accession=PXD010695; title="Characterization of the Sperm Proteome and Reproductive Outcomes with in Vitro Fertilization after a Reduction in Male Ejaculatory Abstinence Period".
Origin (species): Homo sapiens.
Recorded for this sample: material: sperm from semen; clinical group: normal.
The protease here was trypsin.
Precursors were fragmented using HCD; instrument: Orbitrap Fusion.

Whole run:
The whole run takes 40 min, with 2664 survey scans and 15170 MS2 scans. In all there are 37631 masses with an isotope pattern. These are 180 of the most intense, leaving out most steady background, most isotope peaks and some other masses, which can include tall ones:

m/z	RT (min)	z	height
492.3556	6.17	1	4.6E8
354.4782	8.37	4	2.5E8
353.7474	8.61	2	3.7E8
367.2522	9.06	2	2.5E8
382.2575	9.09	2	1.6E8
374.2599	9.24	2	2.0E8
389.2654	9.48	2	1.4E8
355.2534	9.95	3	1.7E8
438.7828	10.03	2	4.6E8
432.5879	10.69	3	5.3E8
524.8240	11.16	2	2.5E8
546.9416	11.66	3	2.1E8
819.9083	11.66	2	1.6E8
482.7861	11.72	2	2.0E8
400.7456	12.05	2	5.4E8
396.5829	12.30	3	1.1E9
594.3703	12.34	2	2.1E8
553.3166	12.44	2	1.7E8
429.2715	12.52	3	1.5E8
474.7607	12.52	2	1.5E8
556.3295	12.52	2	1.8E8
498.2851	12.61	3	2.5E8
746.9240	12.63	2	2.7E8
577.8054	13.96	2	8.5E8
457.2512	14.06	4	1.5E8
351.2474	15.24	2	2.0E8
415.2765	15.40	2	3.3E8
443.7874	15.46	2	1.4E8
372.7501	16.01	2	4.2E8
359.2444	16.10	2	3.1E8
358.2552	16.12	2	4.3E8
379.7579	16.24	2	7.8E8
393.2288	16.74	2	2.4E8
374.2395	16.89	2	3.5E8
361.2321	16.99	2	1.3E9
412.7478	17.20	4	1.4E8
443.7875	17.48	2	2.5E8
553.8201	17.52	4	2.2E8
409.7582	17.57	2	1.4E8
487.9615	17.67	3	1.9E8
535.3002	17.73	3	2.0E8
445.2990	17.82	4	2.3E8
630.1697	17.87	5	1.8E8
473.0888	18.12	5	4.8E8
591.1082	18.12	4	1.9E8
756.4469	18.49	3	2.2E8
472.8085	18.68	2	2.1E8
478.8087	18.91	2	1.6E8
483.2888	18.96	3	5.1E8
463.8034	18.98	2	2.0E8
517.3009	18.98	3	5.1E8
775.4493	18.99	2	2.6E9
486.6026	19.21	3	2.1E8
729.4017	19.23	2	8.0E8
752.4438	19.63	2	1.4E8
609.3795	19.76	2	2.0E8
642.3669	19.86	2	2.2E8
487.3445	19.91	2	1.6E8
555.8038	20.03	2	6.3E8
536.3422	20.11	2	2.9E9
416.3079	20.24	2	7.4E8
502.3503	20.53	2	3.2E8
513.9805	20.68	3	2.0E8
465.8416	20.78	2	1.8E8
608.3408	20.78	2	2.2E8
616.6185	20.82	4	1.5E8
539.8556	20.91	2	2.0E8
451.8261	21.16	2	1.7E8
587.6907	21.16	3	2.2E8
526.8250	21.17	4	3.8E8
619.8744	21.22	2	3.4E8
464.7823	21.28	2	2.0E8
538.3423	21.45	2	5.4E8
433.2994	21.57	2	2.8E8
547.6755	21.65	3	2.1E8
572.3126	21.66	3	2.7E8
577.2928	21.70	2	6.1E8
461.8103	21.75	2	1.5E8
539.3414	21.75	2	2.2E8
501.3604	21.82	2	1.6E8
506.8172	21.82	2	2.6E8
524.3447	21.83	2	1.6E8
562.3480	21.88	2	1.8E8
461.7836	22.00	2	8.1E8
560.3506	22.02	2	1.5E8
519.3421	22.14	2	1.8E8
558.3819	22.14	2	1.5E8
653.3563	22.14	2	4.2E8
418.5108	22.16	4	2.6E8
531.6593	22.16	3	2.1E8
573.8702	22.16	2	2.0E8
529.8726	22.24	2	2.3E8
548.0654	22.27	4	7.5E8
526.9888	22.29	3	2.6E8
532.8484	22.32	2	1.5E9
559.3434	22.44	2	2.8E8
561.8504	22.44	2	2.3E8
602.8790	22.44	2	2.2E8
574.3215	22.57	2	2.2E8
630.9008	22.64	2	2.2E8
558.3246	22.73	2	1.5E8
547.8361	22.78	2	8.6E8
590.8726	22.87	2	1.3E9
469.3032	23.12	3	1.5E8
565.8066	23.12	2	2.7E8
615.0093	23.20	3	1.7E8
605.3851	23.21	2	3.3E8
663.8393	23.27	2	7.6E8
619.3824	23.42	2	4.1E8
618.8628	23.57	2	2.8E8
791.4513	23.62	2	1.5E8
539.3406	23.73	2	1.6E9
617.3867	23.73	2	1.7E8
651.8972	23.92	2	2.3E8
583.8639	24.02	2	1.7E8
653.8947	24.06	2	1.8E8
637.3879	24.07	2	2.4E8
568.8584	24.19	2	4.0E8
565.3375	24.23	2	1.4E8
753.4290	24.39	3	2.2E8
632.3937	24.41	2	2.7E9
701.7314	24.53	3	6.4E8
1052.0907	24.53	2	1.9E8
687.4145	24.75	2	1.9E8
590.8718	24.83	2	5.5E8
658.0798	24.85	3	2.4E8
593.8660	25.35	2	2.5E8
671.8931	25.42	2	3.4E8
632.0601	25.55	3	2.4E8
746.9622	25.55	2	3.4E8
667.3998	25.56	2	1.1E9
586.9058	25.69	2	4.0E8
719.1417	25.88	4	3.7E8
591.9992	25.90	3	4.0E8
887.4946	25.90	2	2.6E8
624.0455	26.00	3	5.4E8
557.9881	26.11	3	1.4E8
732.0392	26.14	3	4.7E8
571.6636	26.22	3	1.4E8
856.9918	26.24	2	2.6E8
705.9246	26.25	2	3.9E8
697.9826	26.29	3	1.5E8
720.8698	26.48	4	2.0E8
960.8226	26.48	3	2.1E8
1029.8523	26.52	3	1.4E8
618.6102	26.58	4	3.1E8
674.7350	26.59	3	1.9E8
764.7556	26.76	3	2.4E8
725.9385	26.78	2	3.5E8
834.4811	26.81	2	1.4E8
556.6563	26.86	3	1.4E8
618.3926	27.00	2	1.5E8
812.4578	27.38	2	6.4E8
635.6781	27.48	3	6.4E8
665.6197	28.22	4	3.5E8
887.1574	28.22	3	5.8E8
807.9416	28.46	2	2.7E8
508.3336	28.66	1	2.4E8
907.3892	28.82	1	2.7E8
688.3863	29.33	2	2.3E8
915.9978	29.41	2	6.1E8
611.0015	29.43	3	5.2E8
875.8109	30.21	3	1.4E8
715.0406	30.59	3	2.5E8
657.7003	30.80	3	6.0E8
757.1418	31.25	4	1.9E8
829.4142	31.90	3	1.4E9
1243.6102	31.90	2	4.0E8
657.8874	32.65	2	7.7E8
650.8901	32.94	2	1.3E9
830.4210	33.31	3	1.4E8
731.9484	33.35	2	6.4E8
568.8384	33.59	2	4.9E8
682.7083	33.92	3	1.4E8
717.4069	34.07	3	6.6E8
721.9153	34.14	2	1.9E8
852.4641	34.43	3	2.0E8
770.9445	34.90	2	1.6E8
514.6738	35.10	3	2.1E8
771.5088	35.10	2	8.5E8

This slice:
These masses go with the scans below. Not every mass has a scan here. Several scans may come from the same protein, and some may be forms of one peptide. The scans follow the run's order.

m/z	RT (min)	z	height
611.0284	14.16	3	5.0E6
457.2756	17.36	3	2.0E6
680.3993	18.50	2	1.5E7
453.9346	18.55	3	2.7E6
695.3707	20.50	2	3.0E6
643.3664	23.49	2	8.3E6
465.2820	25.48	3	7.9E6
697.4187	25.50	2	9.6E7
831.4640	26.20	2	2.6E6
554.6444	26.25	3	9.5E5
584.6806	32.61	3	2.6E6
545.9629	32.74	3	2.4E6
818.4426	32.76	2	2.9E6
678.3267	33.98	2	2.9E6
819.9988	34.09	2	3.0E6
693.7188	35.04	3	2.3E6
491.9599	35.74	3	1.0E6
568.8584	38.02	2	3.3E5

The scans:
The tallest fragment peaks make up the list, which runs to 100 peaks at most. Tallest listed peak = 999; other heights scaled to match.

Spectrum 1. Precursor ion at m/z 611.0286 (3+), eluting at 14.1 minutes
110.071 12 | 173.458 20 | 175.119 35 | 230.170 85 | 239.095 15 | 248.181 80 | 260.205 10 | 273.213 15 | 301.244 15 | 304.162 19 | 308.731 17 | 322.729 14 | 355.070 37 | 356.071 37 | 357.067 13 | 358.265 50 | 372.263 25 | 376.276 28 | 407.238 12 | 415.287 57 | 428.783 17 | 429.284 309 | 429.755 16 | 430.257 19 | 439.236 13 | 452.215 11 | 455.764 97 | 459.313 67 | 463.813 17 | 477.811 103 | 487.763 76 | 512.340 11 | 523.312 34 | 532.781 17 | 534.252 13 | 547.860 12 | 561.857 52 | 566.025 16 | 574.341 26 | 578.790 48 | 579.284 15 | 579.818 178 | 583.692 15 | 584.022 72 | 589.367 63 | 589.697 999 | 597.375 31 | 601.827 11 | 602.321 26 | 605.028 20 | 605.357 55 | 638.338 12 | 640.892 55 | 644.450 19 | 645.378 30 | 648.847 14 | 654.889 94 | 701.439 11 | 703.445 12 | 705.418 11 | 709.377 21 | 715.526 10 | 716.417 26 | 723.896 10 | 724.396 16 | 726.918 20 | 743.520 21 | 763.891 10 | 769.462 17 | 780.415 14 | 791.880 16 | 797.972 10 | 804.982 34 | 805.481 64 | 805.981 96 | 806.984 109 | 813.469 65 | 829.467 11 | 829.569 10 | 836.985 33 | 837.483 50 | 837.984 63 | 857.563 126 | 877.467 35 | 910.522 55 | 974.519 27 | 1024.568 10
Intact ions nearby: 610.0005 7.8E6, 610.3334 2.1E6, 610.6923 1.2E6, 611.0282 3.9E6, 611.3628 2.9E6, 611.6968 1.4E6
Assignments: 376.28 y1 +K(+229.16), 523.31 y2 +M(+15.99), 638.34 y3 +D, 709.38 y4 +A, 780.42 y5 +A, 877.47 y6 +P, 439.24 y6²⁺, 974.52 y7 +P, 487.76 y7²⁺, 644.45 b2 +(+229.16)-GK(+229.16), 322.73 b2²⁺, 743.52 b3 +V, 372.26 b3²⁺, 857.56 b4 +N, 429.28 b4²⁺, 477.81 b5²⁺ +P, 561.86 b7²⁺ +PA, 597.38 b8²⁺ +A, 654.89 b9²⁺ +D, 358.27 y1-H2O, 459.31 y2-CH4SO, 574.34 y3-CH4SO, 645.38 y4-CH4SO, 716.42 y5-CH4SO, 813.47 y6-CH4SO, 407.24 y6-CH4SO²⁺, 910.52 y7-CH4SO, 455.76 y7-CH4SO²⁺, 1024.57 y8-CH4SO, 715.53 a3, 829.57 a4, 589.70 prec-CH4SO³⁺, 605.03 prec-H2O³⁺, 605.36 prec-NH3³⁺, 452.22 int(PPAAD), 230.17 whole tag
Top hit: (+229.16)-GK(+229.16)VNPPAADM(+15.99)K(+229.16)
Posterior probability: 0.99

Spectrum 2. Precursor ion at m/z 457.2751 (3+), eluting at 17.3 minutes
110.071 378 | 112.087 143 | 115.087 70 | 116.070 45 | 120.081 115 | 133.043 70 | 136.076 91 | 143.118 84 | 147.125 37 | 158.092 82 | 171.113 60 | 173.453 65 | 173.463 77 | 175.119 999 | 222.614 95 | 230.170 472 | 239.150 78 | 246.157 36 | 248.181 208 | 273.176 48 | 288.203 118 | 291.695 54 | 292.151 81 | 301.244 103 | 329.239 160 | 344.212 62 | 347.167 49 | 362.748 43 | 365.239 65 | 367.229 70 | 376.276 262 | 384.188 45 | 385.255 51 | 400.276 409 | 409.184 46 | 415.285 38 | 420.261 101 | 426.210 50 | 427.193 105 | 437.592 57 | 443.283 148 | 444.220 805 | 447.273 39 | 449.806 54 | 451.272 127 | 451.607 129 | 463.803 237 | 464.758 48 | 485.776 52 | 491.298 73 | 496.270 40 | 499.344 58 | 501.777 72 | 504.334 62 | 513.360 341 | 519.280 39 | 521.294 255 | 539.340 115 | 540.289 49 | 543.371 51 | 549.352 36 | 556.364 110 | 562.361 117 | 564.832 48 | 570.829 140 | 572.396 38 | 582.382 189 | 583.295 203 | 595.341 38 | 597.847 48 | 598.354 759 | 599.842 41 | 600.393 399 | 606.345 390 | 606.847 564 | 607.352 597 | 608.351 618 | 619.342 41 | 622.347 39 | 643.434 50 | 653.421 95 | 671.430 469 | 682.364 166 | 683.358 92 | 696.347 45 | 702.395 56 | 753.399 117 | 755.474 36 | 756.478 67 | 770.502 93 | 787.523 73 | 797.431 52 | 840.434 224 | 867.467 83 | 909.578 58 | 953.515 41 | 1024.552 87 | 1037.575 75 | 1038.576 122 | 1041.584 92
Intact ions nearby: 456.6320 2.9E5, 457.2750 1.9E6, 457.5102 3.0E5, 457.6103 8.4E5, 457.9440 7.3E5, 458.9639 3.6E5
Assignments: 175.12 y1 +R, 347.17 y3 +GD, 444.22 y4 +P, 222.61 y4²⁺, 485.78 y9²⁺, 1041.58 y10 +A, 521.29 y10²⁺, 329.24 b1 +(+229.16)-V, 400.28 b2 +A, 513.36 b3 +L, 600.39 b4 +S, 671.43 b5 +A, 770.50 b6 +V, 463.80 b7²⁺ +R, 598.35 b10²⁺ +PGD, 158.09 y1-NH3, 426.21 y4-H2O, 427.19 y4-NH3, 583.30 y5-NH3, 292.15 y5-NH3²⁺, 682.36 y6-NH3, 753.40 y7-NH3, 840.43 y8-NH3, 953.52 y9-NH3, 1024.55 y10-NH3, 582.38 b4-H2O, 653.42 b5-H2O, 909.58 b7-NH3, 301.24 a1, 572.40 a4, 643.43 a5, 451.27 prec-H2O³⁺, 143.12 int(AV-CO), 171.11 int(AV), 112.09 imm R-NH3, 230.17 whole tag, 451.61 prec-H2O³⁺+i
Top hit: (+229.16)-VALSAVRPGDR
Posterior probability: 0.99

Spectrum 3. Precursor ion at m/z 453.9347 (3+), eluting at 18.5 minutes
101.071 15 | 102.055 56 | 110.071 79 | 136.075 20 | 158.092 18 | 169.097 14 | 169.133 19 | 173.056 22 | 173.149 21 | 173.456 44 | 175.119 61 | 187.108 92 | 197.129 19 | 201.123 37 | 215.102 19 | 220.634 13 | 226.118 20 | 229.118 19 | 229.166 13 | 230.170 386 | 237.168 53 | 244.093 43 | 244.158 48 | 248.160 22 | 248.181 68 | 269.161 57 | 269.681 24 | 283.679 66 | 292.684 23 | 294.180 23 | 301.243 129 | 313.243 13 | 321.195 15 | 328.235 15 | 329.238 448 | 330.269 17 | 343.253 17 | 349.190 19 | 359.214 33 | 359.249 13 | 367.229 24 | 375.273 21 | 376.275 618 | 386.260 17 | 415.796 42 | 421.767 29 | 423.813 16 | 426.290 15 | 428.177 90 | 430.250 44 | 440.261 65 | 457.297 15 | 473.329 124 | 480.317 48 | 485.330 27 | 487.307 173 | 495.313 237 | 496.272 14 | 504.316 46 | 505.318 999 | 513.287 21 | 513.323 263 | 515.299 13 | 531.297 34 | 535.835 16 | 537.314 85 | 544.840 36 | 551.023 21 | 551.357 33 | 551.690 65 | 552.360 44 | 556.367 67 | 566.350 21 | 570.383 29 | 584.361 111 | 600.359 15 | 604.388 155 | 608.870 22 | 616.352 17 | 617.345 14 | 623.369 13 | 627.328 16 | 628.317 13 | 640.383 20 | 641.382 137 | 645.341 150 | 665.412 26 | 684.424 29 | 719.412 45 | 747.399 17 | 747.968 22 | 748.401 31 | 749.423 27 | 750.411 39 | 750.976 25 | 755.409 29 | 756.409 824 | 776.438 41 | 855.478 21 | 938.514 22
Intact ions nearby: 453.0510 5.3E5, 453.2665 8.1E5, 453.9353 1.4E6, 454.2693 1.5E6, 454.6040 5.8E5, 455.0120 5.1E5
Assignments: 376.28 y1 +K(+229.16), 505.32 y2 +E, 604.39 y3 +V, 719.41 y4 +D, 776.44 y5 +G, 329.24 b1 +(+229.16)-V, 426.29 b2 +P, 513.32 b3 +S, 584.36 b4 +A, 641.38 b5 +G, 756.41 b6 +D, 855.48 b7 +V, 359.25 y1-NH3, 487.31 y2-H2O, 244.16 y2-H2O²⁺, 294.18 y3-NH3²⁺, 495.31 b3-H2O, 566.35 b4-H2O, 623.37 b5-H2O, 301.24 a1, 485.33 a3, 556.37 a4, 173.06 int(GD), 187.11 int(DV-CO), 201.12 int(VE-CO), 215.10 int(DV), 229.12 int(VE), 244.09 int(AGD), 428.18 int(PSAGD), 102.06 imm E, 230.17 whole tag
Top hit: (+229.16)-VPSAGDVEK(+229.16)
Posterior probability: 0.99

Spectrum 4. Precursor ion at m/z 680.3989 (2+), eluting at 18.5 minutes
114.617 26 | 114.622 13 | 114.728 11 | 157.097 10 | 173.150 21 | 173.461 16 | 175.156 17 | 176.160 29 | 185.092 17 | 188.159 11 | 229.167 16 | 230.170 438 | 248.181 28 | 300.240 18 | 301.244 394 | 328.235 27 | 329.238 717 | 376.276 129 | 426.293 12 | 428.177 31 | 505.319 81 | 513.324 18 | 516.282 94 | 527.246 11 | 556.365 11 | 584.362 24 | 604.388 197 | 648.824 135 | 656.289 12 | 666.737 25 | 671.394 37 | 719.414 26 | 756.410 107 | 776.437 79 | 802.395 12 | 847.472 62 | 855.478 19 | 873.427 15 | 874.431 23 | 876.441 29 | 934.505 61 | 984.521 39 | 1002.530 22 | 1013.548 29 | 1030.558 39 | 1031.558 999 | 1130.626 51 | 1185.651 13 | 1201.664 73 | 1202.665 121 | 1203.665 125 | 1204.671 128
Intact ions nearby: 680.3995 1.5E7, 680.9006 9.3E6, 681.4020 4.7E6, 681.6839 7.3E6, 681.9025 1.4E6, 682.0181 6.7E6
Same neutral mass as scan 3, at another charge and at about the same time. Recurring here: that scan's b4, b6, b7, y1, y2, y3, y4 and y5.
Assignments: 376.28 y1 +K(+229.16), 505.32 y2 +E, 604.39 y3 +V, 719.41 y4 +D, 776.44 y5 +G, 847.47 y6 +A, 934.51 y7 +S, 1031.56 y8 +P, 516.28 y8²⁺, 329.24 b1 +(+229.16)-V, 426.29 b2 +P, 513.32 b3 +S, 584.36 b4 +A, 756.41 b6 +GD, 855.48 b7 +V, 984.52 b8 +E, 1013.55 y8-H2O, 301.24 a1, 556.37 a4, 671.39 prec-H2O²⁺, 157.10 int(PS-CO), 185.09 int(PS), 428.18 int(PSAGD), 527.25 int(PSAGDV), 230.17 whole tag
Top hit: (+229.16)-VPSAGDVEK(+229.16)
Posterior probability: 0.99

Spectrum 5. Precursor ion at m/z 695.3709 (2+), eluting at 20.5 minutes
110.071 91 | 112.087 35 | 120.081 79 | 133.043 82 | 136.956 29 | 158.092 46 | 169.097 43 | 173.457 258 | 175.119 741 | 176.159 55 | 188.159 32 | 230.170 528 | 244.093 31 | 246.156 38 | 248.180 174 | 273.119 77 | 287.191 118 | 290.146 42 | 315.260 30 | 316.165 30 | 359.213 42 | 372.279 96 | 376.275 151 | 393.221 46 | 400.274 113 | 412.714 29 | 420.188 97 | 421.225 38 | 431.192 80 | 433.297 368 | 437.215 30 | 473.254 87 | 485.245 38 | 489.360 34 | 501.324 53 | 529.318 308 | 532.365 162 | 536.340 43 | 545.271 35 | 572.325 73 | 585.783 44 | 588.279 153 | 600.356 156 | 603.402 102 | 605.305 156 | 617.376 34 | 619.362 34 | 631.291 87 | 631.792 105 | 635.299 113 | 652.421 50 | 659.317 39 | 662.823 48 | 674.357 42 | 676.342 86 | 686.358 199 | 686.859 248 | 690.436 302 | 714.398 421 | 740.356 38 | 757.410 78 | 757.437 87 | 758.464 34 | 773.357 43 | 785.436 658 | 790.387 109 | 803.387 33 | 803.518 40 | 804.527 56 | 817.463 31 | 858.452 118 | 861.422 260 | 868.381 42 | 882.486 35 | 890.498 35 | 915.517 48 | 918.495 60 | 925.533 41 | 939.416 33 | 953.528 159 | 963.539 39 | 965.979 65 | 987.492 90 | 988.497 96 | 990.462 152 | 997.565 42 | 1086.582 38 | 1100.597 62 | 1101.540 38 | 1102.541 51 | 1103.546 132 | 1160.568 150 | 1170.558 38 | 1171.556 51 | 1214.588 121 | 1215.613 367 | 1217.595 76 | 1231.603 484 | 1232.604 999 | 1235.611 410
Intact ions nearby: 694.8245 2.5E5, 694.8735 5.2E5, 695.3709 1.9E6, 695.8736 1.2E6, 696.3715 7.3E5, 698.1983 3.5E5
Assignments: 175.12 y1 +R, 290.15 y2 +D, 437.22 y3 +F, 605.31 y5 +PA, 676.34 y6 +A, 790.39 y7 +N, 861.42 y8 +A, 990.46 y9 +E, 1103.55 y10 +L, 287.19 b1 +(+229.16)-G, 400.27 b2 +L, 529.32 b3 +E, 600.36 b4 +A, 714.40 b5 +N, 785.44 b6 +A, 882.49 b7 +P, 953.53 b8 +A, 1100.60 b9 +F, 1215.61 b10 +D, 158.09 y1-NH3, 273.12 y2-NH3, 420.19 y3-NH3, 588.28 y5-NH3, 659.32 y6-NH3, 773.36 y7-NH3, 372.28 a2, 501.32 a3, 757.44 a6, 925.53 a8, 686.36 prec-H2O²⁺, 686.86 prec-NH3²⁺, 169.10 int(AP), 316.17 int(PAF), 431.19 int(PAFD), 112.09 imm R-NH3, 120.08 imm F, 230.17 whole tag
Top hit: (+229.16)-GLEANAPAFDR
Posterior probability: 0.99

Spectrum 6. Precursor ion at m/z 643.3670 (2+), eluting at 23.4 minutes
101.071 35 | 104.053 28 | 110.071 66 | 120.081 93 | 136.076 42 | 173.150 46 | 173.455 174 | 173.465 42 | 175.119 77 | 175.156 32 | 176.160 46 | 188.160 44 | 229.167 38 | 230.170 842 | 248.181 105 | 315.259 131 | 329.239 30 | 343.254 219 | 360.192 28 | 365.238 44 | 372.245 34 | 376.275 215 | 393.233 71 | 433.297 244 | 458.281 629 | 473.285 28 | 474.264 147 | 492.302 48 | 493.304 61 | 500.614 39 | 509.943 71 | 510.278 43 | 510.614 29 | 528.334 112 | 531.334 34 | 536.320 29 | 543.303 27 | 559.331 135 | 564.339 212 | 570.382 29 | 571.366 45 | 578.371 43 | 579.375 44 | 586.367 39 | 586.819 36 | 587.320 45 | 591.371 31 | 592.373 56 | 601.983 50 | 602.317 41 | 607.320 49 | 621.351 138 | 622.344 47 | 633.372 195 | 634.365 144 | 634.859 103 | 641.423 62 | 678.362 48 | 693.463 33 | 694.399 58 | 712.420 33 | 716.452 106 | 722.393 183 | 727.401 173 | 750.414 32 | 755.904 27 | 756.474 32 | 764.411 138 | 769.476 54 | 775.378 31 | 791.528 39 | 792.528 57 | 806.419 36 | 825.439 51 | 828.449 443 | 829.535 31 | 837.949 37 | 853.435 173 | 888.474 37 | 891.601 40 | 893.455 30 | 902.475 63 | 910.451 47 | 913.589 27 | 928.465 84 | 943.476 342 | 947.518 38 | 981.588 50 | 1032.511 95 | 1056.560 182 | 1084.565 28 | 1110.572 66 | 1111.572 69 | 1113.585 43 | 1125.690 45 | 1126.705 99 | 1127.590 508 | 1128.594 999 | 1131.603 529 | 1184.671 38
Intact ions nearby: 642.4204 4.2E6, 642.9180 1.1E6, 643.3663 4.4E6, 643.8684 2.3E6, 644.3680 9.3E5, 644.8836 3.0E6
Assignments: 376.28 y1 +K(+229.16), 433.30 y2 +G, 564.34 y3 +M, 727.40 y4 +Y, 828.45 y5 +T, 943.48 y6 +D, 343.25 b1 +(+229.16)-L, 458.28 b2 +D, 559.33 b3 +T, 722.39 b4 +Y, 853.44 b5 +M, 910.45 b6 +G, 315.26 a1, 531.33 a3, 694.40 a4, 825.44 a5, 634.37 prec-H2O²⁺, 104.05 imm M, 136.08 imm Y, 230.17 whole tag
Top hit: (+229.16)-LDTYMGK(+229.16)
Posterior probability: 0.99

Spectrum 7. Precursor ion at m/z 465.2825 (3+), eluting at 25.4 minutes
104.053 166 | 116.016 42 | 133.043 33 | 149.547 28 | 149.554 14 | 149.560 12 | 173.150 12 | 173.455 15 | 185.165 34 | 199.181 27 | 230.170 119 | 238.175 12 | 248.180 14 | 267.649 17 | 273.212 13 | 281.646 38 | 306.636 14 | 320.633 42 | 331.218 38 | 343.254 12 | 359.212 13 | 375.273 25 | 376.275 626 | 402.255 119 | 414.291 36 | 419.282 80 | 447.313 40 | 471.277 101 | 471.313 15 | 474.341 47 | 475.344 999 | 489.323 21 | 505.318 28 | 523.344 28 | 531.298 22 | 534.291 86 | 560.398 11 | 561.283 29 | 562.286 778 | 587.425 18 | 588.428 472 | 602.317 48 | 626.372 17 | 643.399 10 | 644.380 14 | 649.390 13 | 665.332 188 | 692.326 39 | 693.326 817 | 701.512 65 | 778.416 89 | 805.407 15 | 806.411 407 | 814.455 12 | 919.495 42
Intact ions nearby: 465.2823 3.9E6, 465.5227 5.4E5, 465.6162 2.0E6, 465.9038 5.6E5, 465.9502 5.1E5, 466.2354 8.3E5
Assignments: 376.28 y1 +K(+229.16), 475.34 y2 +V, 238.18 y2²⁺, 588.43 y3 +I, 701.51 y4 +L, 331.22 b1 +(+229.16)-T, 402.26 b2 +A, 562.29 b3 +C(+57.02), 693.33 b4 +M, 806.41 b5 +L, 919.50 b6 +I, 534.29 a3, 665.33 a4, 778.42 a5, 104.05 imm M, 133.04 imm C(cam), 230.17 whole tag
Top hit: (+229.16)-TAC(+57.02)MLIVK(+229.16)
Posterior probability: 0.99

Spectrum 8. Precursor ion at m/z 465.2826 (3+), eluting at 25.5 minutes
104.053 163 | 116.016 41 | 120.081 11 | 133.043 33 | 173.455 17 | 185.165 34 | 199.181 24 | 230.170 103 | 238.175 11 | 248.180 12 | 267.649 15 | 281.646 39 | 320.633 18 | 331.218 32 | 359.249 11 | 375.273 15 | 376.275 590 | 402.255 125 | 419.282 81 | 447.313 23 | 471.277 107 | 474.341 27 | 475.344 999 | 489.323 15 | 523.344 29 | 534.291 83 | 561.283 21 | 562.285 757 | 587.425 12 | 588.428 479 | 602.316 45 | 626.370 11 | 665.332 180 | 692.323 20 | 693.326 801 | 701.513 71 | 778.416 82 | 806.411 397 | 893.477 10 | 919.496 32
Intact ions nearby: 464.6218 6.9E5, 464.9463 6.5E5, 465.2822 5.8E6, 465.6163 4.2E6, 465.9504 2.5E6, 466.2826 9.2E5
Same precursor as scan 7 and at about the same time. The peaks in common include that scan's b4, b5, b6, y1, y2, y2²⁺, y3 and y4.
Assignments: 376.28 y1 +K(+229.16), 475.34 y2 +V, 238.18 y2²⁺, 588.43 y3 +I, 701.51 y4 +L, 331.22 b1 +(+229.16)-T, 402.26 b2 +A, 562.29 b3 +C(+57.02), 693.33 b4 +M, 806.41 b5 +L, 919.50 b6 +I, 359.25 y1-NH3, 534.29 a3, 665.33 a4, 778.42 a5, 104.05 imm M, 133.04 imm C(cam), 230.17 whole tag
Top hit: (+229.16)-TAC(+57.02)MLIVK(+229.16)
Posterior probability: 0.99

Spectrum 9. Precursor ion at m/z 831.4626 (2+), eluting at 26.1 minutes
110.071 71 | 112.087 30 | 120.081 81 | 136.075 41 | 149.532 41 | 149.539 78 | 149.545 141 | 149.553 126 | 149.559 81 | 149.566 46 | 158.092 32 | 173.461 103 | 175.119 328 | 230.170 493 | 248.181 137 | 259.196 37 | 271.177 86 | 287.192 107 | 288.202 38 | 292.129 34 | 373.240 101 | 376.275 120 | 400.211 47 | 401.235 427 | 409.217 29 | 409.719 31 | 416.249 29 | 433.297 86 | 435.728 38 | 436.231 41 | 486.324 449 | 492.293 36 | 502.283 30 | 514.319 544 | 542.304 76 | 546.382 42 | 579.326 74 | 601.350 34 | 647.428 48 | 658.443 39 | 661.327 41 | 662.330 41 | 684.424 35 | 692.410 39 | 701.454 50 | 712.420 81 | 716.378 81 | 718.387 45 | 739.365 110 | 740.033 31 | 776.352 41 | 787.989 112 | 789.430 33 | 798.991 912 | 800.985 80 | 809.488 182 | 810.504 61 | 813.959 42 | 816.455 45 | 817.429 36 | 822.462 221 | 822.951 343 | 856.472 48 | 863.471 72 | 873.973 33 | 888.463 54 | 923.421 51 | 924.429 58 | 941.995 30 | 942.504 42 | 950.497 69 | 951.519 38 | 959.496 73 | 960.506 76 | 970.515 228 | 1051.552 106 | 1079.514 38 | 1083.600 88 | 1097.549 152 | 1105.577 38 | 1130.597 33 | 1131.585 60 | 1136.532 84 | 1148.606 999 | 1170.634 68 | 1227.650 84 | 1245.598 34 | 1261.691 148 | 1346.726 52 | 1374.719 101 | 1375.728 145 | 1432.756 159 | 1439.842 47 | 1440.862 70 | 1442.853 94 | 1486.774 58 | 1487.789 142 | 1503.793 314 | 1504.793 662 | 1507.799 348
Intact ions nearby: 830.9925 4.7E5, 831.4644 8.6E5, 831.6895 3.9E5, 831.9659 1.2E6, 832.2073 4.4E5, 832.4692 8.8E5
Assignments: 175.12 y1 +R, 288.20 y2 +I, 492.29 y4 +GF, 579.33 y5 +S, 692.41 y6 +I, 863.47 y8 +GN, 950.50 y9 +S, 1051.55 y10 +T, 1148.61 y11 +P, 1261.69 y12 +L, 1375.73 y13 +N, 287.19 b1 +(+229.16)-G, 401.24 b2 +N, 514.32 b3 +L, 712.42 b5 +PT, 856.47 b7 +SG, 970.52 b8 +N, 1083.60 b9 +I, 1170.63 b10 +S, 1227.65 b11 +G, 1374.72 b12 +F, 158.09 y1-NH3, 271.18 y2-NH3, 789.43 y7-NH3, 1130.60 y11-H2O, 1131.59 y11-NH3, 259.20 a1, 373.24 a2, 486.32 a3, 684.42 a5, 1346.73 a12, 822.46 prec-H2O²⁺, 822.95 prec-NH3²⁺, 292.13 int(SGF), 112.09 imm R-NH3, 120.08 imm F, 230.17 whole tag
Top hit: (+229.16)-GNLPTSGNISGFIR
Posterior probability: 0.99

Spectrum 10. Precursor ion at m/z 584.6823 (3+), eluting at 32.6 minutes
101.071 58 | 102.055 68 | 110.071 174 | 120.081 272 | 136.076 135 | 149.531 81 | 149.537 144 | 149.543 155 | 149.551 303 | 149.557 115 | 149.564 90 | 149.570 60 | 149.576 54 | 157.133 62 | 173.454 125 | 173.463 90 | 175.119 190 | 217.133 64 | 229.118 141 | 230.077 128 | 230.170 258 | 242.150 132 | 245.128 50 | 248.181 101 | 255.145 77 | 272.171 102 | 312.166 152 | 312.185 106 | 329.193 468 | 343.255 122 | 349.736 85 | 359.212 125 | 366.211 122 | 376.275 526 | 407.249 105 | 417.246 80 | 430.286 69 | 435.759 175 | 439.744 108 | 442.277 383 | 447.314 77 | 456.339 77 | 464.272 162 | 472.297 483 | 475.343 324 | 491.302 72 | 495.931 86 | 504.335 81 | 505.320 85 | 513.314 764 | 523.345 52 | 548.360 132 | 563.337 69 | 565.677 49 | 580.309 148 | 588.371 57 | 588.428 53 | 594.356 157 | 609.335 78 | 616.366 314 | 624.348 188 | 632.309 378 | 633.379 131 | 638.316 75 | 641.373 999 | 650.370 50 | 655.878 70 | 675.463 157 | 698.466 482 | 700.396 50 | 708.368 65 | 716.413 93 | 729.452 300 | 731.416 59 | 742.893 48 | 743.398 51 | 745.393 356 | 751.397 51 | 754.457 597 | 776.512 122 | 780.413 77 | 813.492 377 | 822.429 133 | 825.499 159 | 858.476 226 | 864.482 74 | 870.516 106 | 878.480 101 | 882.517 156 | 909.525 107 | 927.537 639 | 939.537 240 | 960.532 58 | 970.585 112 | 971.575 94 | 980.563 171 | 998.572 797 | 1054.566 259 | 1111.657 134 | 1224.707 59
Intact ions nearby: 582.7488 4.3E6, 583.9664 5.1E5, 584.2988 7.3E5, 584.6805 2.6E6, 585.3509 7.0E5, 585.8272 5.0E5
Assignments: 175.12 y1 +R, 272.17 y2 +P, 329.19 y3 +G, 442.28 y4 +L, 513.31 y5 +A, 641.37 y6 +Q, 754.46 y7 +L, 825.50 y8 +A, 882.52 y9 +G, 939.54 y10 +G, 1054.57 y11 +D, 359.21 b1 +(+229.16)-E, 472.30 b2 +L, 698.47 b4 +LL, 813.49 b5 +D, 870.52 b6 +G, 927.54 b7 +G, 998.57 b8 +A, 1111.66 b9 +L, 255.15 y2-NH3, 312.17 y3-NH3, 624.35 y6-NH3, 909.53 b7-H2O, 980.56 b8-H2O, 229.12 int(LD), 230.08 int(DGG), 242.15 int(LQ), 101.07 imm Q, 102.06 imm E, 230.17 whole tag
Top hit: (+229.16)-ELLLDGGALQALGPR
Posterior probability: 0.99

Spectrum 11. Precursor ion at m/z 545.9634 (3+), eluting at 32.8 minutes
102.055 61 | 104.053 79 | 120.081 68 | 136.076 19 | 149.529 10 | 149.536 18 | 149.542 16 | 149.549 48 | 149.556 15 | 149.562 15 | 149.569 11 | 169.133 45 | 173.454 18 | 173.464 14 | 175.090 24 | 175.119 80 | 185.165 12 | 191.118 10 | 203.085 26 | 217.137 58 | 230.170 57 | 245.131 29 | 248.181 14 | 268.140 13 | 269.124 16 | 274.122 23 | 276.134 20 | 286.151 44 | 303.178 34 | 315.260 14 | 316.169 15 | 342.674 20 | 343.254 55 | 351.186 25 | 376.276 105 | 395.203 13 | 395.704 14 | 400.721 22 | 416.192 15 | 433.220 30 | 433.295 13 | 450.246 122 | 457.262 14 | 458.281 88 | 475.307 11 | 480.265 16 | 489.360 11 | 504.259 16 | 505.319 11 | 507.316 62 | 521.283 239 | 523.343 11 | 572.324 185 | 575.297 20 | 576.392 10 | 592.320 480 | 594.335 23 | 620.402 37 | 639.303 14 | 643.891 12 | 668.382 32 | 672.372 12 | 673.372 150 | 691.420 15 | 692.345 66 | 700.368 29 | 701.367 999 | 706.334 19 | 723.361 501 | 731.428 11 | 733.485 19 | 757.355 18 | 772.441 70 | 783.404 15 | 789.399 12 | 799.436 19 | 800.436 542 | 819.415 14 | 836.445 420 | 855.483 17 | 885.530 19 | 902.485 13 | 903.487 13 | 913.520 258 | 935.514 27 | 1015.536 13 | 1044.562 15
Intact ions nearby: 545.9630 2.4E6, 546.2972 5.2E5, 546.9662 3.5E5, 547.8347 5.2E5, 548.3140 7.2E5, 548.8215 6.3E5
Assignments: 175.12 y1 +R, 303.18 y2 +Q, 450.25 y3 +F, 521.28 y4 +A, 592.32 y5 +A, 723.36 y6 +M, 836.45 y7 +L, 935.51 y8 +V, 343.25 b1 +(+229.16)-I, 458.28 b2 +D, 572.32 b3 +N, 701.37 b4 +E, 800.44 b5 +V, 913.52 b6 +L, 1044.56 b7 +M, 286.15 y2-NH3, 433.22 y3-NH3, 504.26 y4-NH3, 575.30 y5-NH3, 706.33 y6-NH3, 819.42 y7-NH3, 783.40 b5-NH3, 315.26 a1, 673.37 a4, 772.44 a5, 885.53 a6, 175.09 int(MA-CO), 203.09 int(MA), 217.14 int(LM-CO), 245.13 int(LM), 274.12 int(MAA), 276.13 int(FQ), 316.17 int(LMA), 102.06 imm E, 104.05 imm M, 120.08 imm F, 230.17 whole tag
Top hit: (+229.16)-IDNEVLMAAFQR
Posterior probability: 0.99

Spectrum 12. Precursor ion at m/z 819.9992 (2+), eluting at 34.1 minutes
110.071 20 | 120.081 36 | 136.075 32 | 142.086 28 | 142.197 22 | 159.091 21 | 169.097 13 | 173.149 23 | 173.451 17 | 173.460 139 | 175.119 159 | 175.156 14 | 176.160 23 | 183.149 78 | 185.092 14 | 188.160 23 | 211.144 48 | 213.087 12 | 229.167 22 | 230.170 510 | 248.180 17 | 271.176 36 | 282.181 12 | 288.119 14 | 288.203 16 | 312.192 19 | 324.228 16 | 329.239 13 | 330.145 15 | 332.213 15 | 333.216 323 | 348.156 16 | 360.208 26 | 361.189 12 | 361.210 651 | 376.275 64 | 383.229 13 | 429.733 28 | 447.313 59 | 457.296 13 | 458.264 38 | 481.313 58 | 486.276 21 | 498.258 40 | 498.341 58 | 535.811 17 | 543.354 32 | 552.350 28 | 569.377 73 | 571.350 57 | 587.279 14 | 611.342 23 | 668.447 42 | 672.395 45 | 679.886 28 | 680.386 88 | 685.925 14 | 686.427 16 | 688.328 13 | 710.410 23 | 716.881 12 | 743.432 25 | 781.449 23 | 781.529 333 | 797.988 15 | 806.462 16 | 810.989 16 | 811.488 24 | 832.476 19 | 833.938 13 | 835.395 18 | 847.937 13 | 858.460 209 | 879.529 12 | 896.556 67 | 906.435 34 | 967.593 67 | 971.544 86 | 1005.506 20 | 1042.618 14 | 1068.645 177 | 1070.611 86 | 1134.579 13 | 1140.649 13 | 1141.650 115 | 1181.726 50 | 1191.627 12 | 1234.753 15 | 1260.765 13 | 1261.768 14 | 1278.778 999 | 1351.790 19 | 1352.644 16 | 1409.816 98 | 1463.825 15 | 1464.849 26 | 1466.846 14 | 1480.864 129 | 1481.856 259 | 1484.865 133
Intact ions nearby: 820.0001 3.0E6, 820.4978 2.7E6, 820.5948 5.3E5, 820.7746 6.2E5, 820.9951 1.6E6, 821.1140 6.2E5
Assignments: 175.12 y1 +R, 288.20 y2 +L, 498.34 y4 +PI, 569.38 y5 +A, 668.45 y6 +V, 781.53 y7 +L, 896.56 y8 +D, 967.59 y9 +A, 1068.65 y10 +T, 1181.73 y11 +I, 1278.78 y12 +P, 361.21 b1 +(+229.16)-M, 458.26 b2 +P, 571.35 b3 +I, 672.40 b4 +T, 743.43 b5 +A, 858.46 b6 +D, 971.54 b7 +L, 1070.61 b8 +V, 1141.65 b9 +A, 1351.79 b11 +PI, 271.18 y2-NH3, 481.31 y4-NH3, 552.35 y5-NH3, 879.53 y8-NH3, 1260.77 y12-H2O, 333.22 a1, 543.35 a3, 1042.62 a8, 810.99 prec-H2O²⁺, 811.49 prec-NH3²⁺, 169.10 int(AP), 183.15 int(PI-CO), 211.14 int(PI), 282.18 int(API), 288.12 int(TAD), 312.19 int(PIT), 324.23 int(PIL), 383.23 int(PITA), 498.26 int(PITAD), 611.34 int(PITADL), 230.17 whole tag, 1261.77 y12-H2O+i
Top hit: (+229.16)-MPITADLVAPILR
Posterior probability: 0.99

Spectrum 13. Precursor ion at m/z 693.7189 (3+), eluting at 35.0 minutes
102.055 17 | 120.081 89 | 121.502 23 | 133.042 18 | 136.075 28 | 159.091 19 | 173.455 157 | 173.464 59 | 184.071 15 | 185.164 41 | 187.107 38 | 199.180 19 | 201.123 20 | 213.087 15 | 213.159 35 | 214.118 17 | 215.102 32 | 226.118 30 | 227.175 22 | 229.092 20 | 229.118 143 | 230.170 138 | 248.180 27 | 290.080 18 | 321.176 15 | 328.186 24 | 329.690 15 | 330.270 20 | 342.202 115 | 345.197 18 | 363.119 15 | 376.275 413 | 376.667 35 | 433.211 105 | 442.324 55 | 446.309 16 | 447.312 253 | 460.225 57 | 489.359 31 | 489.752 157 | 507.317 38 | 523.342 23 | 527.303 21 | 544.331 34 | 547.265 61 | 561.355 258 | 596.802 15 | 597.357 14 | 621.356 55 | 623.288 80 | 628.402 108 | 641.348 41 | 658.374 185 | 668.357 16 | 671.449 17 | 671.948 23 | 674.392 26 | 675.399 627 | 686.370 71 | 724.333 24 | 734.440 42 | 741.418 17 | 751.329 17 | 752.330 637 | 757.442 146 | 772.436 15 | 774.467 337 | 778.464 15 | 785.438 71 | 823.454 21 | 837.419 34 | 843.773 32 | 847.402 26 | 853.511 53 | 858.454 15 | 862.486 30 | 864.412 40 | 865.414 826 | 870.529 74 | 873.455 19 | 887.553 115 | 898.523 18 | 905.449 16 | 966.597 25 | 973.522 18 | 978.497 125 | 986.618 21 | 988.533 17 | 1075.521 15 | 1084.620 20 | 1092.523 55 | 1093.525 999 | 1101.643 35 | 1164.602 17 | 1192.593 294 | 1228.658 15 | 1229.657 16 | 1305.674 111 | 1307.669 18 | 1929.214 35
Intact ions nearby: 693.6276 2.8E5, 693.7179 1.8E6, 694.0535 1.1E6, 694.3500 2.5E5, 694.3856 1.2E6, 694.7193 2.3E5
Assignments: 376.28 y1 +K(+229.16), 447.31 y2 +A, 561.36 y3 +N, 675.40 y4 +N, 774.47 y5 +V, 887.55 y6 +L, 986.62 y7 +V, 1101.64 y8 +D, 345.20 b1 +(+229.16)-D, 460.23 b2 +D, 623.29 b3 +Y, 752.33 b4 +E, 865.41 b5 +L, 978.50 b6 +I, 1093.53 b7 +D, 1192.59 b8 +V, 1305.67 b9 +L, 544.33 y3-NH3, 658.37 y4-NH3, 329.69 y4-NH3²⁺, 757.44 y5-NH3, 870.53 y6-NH3, 1084.62 y8-NH3, 847.40 b5-H2O, 1075.52 b7-H2O, 724.33 a4, 837.42 a5, 1164.60 a8, 185.16 int(VL-CO), 187.11 int(DV-CO), 199.18 int(LI-CO), 201.12 int(ID-CO), 213.16 int(VL), 214.12 int(VN), 215.10 int(DV), 227.18 int(LI), 229.09 int(NN), 229.12 int(ID), 328.19 int(IDV), 342.20 int(LID), 102.06 imm E, 136.08 imm Y, 230.17 whole tag
Top hit: (+229.16)-DDYELIDVLVNNAK(+229.16)
Posterior probability: 0.99

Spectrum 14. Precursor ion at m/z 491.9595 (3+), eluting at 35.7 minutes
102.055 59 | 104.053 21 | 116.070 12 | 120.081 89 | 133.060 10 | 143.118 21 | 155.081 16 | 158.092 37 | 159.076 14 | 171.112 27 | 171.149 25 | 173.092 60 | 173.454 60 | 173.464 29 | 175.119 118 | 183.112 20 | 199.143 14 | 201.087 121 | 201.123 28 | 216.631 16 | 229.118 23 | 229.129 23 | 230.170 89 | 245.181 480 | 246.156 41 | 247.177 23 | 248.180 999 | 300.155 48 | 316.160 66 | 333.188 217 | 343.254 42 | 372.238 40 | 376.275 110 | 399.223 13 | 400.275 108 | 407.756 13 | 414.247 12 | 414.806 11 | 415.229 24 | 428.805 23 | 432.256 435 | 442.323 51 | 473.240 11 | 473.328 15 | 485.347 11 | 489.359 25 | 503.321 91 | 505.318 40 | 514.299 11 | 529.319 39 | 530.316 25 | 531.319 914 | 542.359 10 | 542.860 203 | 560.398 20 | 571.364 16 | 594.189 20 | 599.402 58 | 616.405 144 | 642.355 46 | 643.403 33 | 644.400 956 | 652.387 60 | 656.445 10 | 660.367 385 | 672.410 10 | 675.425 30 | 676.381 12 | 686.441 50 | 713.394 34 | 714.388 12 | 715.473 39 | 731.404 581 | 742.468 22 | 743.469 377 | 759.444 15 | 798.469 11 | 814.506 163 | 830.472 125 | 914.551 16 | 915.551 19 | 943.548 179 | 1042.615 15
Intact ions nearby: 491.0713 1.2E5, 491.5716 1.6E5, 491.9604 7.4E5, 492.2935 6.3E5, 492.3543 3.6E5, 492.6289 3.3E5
Assignments: 175.12 y1 +R, 246.16 y2 +A, 333.19 y3 +S, 432.26 y4 +V, 216.63 y4²⁺, 660.37 y6 +EV, 731.40 y7 +A, 830.47 y8 +V, 343.25 b1 +(+229.16)-L, 400.28 b2 +G, 531.32 b3 +M, 644.40 b4 +I, 743.47 b5 +V, 814.51 b6 +A, 943.55 b7 +E, 1042.62 b8 +V, 158.09 y1-NH3, 229.13 y2-NH3, 316.16 y3-NH3, 414.25 y4-H2O, 415.23 y4-NH3, 514.30 y5-NH3, 642.36 y6-H2O, 713.39 y7-H2O, 503.32 a3, 616.41 a4, 715.47 a5, 915.55 a7, 143.12 int(VA-CO), 159.08 int(SA), 171.11 int(VA), 171.15 int(VV-CO), 173.09 int(AE-CO), 199.14 int(VV), 201.09 int(AE), 201.12 int(EV-CO), 229.12 int(EV), 300.16 int(VAE), 399.22 int(VAEV), 102.06 imm E, 104.05 imm M, 230.17 whole tag
Top hit: (+229.16)-LGMIVAEVVSAR
Posterior probability: 0.99

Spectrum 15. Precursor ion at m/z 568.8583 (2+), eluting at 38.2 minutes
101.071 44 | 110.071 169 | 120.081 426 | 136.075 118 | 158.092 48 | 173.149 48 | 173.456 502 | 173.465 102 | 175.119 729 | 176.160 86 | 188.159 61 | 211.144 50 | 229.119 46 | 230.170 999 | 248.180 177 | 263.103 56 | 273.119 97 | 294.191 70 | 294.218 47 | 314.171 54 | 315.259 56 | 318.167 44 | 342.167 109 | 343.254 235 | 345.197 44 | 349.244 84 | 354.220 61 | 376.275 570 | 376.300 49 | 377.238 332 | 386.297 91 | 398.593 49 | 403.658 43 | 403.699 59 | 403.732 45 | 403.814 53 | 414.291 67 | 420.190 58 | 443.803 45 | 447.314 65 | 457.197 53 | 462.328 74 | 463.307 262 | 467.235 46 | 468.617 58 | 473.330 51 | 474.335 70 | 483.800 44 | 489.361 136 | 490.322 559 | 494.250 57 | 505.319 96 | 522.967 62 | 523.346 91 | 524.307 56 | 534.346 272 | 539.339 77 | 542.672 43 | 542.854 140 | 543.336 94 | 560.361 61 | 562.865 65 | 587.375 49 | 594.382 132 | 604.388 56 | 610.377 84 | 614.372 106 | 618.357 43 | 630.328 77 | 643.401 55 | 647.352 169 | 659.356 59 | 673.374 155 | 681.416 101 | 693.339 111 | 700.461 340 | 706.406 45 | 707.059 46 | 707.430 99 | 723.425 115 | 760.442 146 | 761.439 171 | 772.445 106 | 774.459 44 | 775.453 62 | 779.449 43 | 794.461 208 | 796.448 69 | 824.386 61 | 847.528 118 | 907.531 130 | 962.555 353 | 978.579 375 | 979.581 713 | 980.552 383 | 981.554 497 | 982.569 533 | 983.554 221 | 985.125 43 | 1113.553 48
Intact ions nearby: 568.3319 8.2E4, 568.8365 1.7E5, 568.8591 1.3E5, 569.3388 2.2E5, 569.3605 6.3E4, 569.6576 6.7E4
Assignments: no assignments
Top hit: no reliable match
Part of the spectrum fits: (+229.16)-FLPLFDR (2+), giving 175.12 y1, 490.32 b2, 587.38 b3, 647.35 y5, 700.46 b4, 847.53 b5, 962.56 b6

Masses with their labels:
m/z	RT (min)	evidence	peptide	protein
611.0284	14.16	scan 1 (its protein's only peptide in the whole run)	(+229.16)-GK(+229.16)VNPPAADM(+15.99)K(+229.16)	GLIPR1L1 (rests on one peptide)
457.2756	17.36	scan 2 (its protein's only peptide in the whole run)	(+229.16)-VALSAVRPGDR	IHH (rests on one peptide)
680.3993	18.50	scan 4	(+229.16)-VPSAGDVEK(+229.16)	TOMM34
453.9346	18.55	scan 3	(+229.16)-VPSAGDVEK(+229.16)	TOMM34
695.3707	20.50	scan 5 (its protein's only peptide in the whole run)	(+229.16)-GLEANAPAFDR	SYNJ2 (rests on one peptide)
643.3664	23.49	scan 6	(+229.16)-LDTYMGK(+229.16)	SKIC3
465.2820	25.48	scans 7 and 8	(+229.16)-TAC(+57.02)MLIVK(+229.16)	WFDC8
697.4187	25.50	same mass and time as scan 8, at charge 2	(+229.16)-TAC(+57.02)MLIVK(+229.16)	WFDC8
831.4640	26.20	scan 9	(+229.16)-GNLPTSGNISGFIR	BIRC6
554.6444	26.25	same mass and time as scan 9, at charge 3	(+229.16)-GNLPTSGNISGFIR	BIRC6
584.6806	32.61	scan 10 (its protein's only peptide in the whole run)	(+229.16)-ELLLDGGALQALGPR	CHADL (rests on one peptide)
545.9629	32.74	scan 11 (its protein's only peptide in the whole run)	(+229.16)-IDNEVLMAAFQR	PARP9 (rests on one peptide)
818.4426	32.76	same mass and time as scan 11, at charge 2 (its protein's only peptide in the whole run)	(+229.16)-IDNEVLMAAFQR	PARP9 (rests on one peptide)
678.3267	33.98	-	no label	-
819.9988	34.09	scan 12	(+229.16)-MPITADLVAPILR	BIRC6
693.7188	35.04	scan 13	(+229.16)-DDYELIDVLVNNAK(+229.16)	SKIC3
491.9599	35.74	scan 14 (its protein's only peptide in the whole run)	(+229.16)-LGMIVAEVVSAR	TELO2 (rests on one peptide)
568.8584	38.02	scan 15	no label	-

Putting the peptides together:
- Scans 6 and 13: 2 peptides of Superkiller complex protein 3 (SKIC3, Q6PGP7). These scans cover residues 488-494 and 1534-1547 of its 1564 residues.
- Scans 9 and 12: 2 peptides of Dual E2 ubiquitin-conjugating enzyme/E3 ubiquitin-protein ligase BIRC6 (BIRC6, Q9NR09). These scans cover residues 3676-3688 and 3796-3809 of its 4857 residues.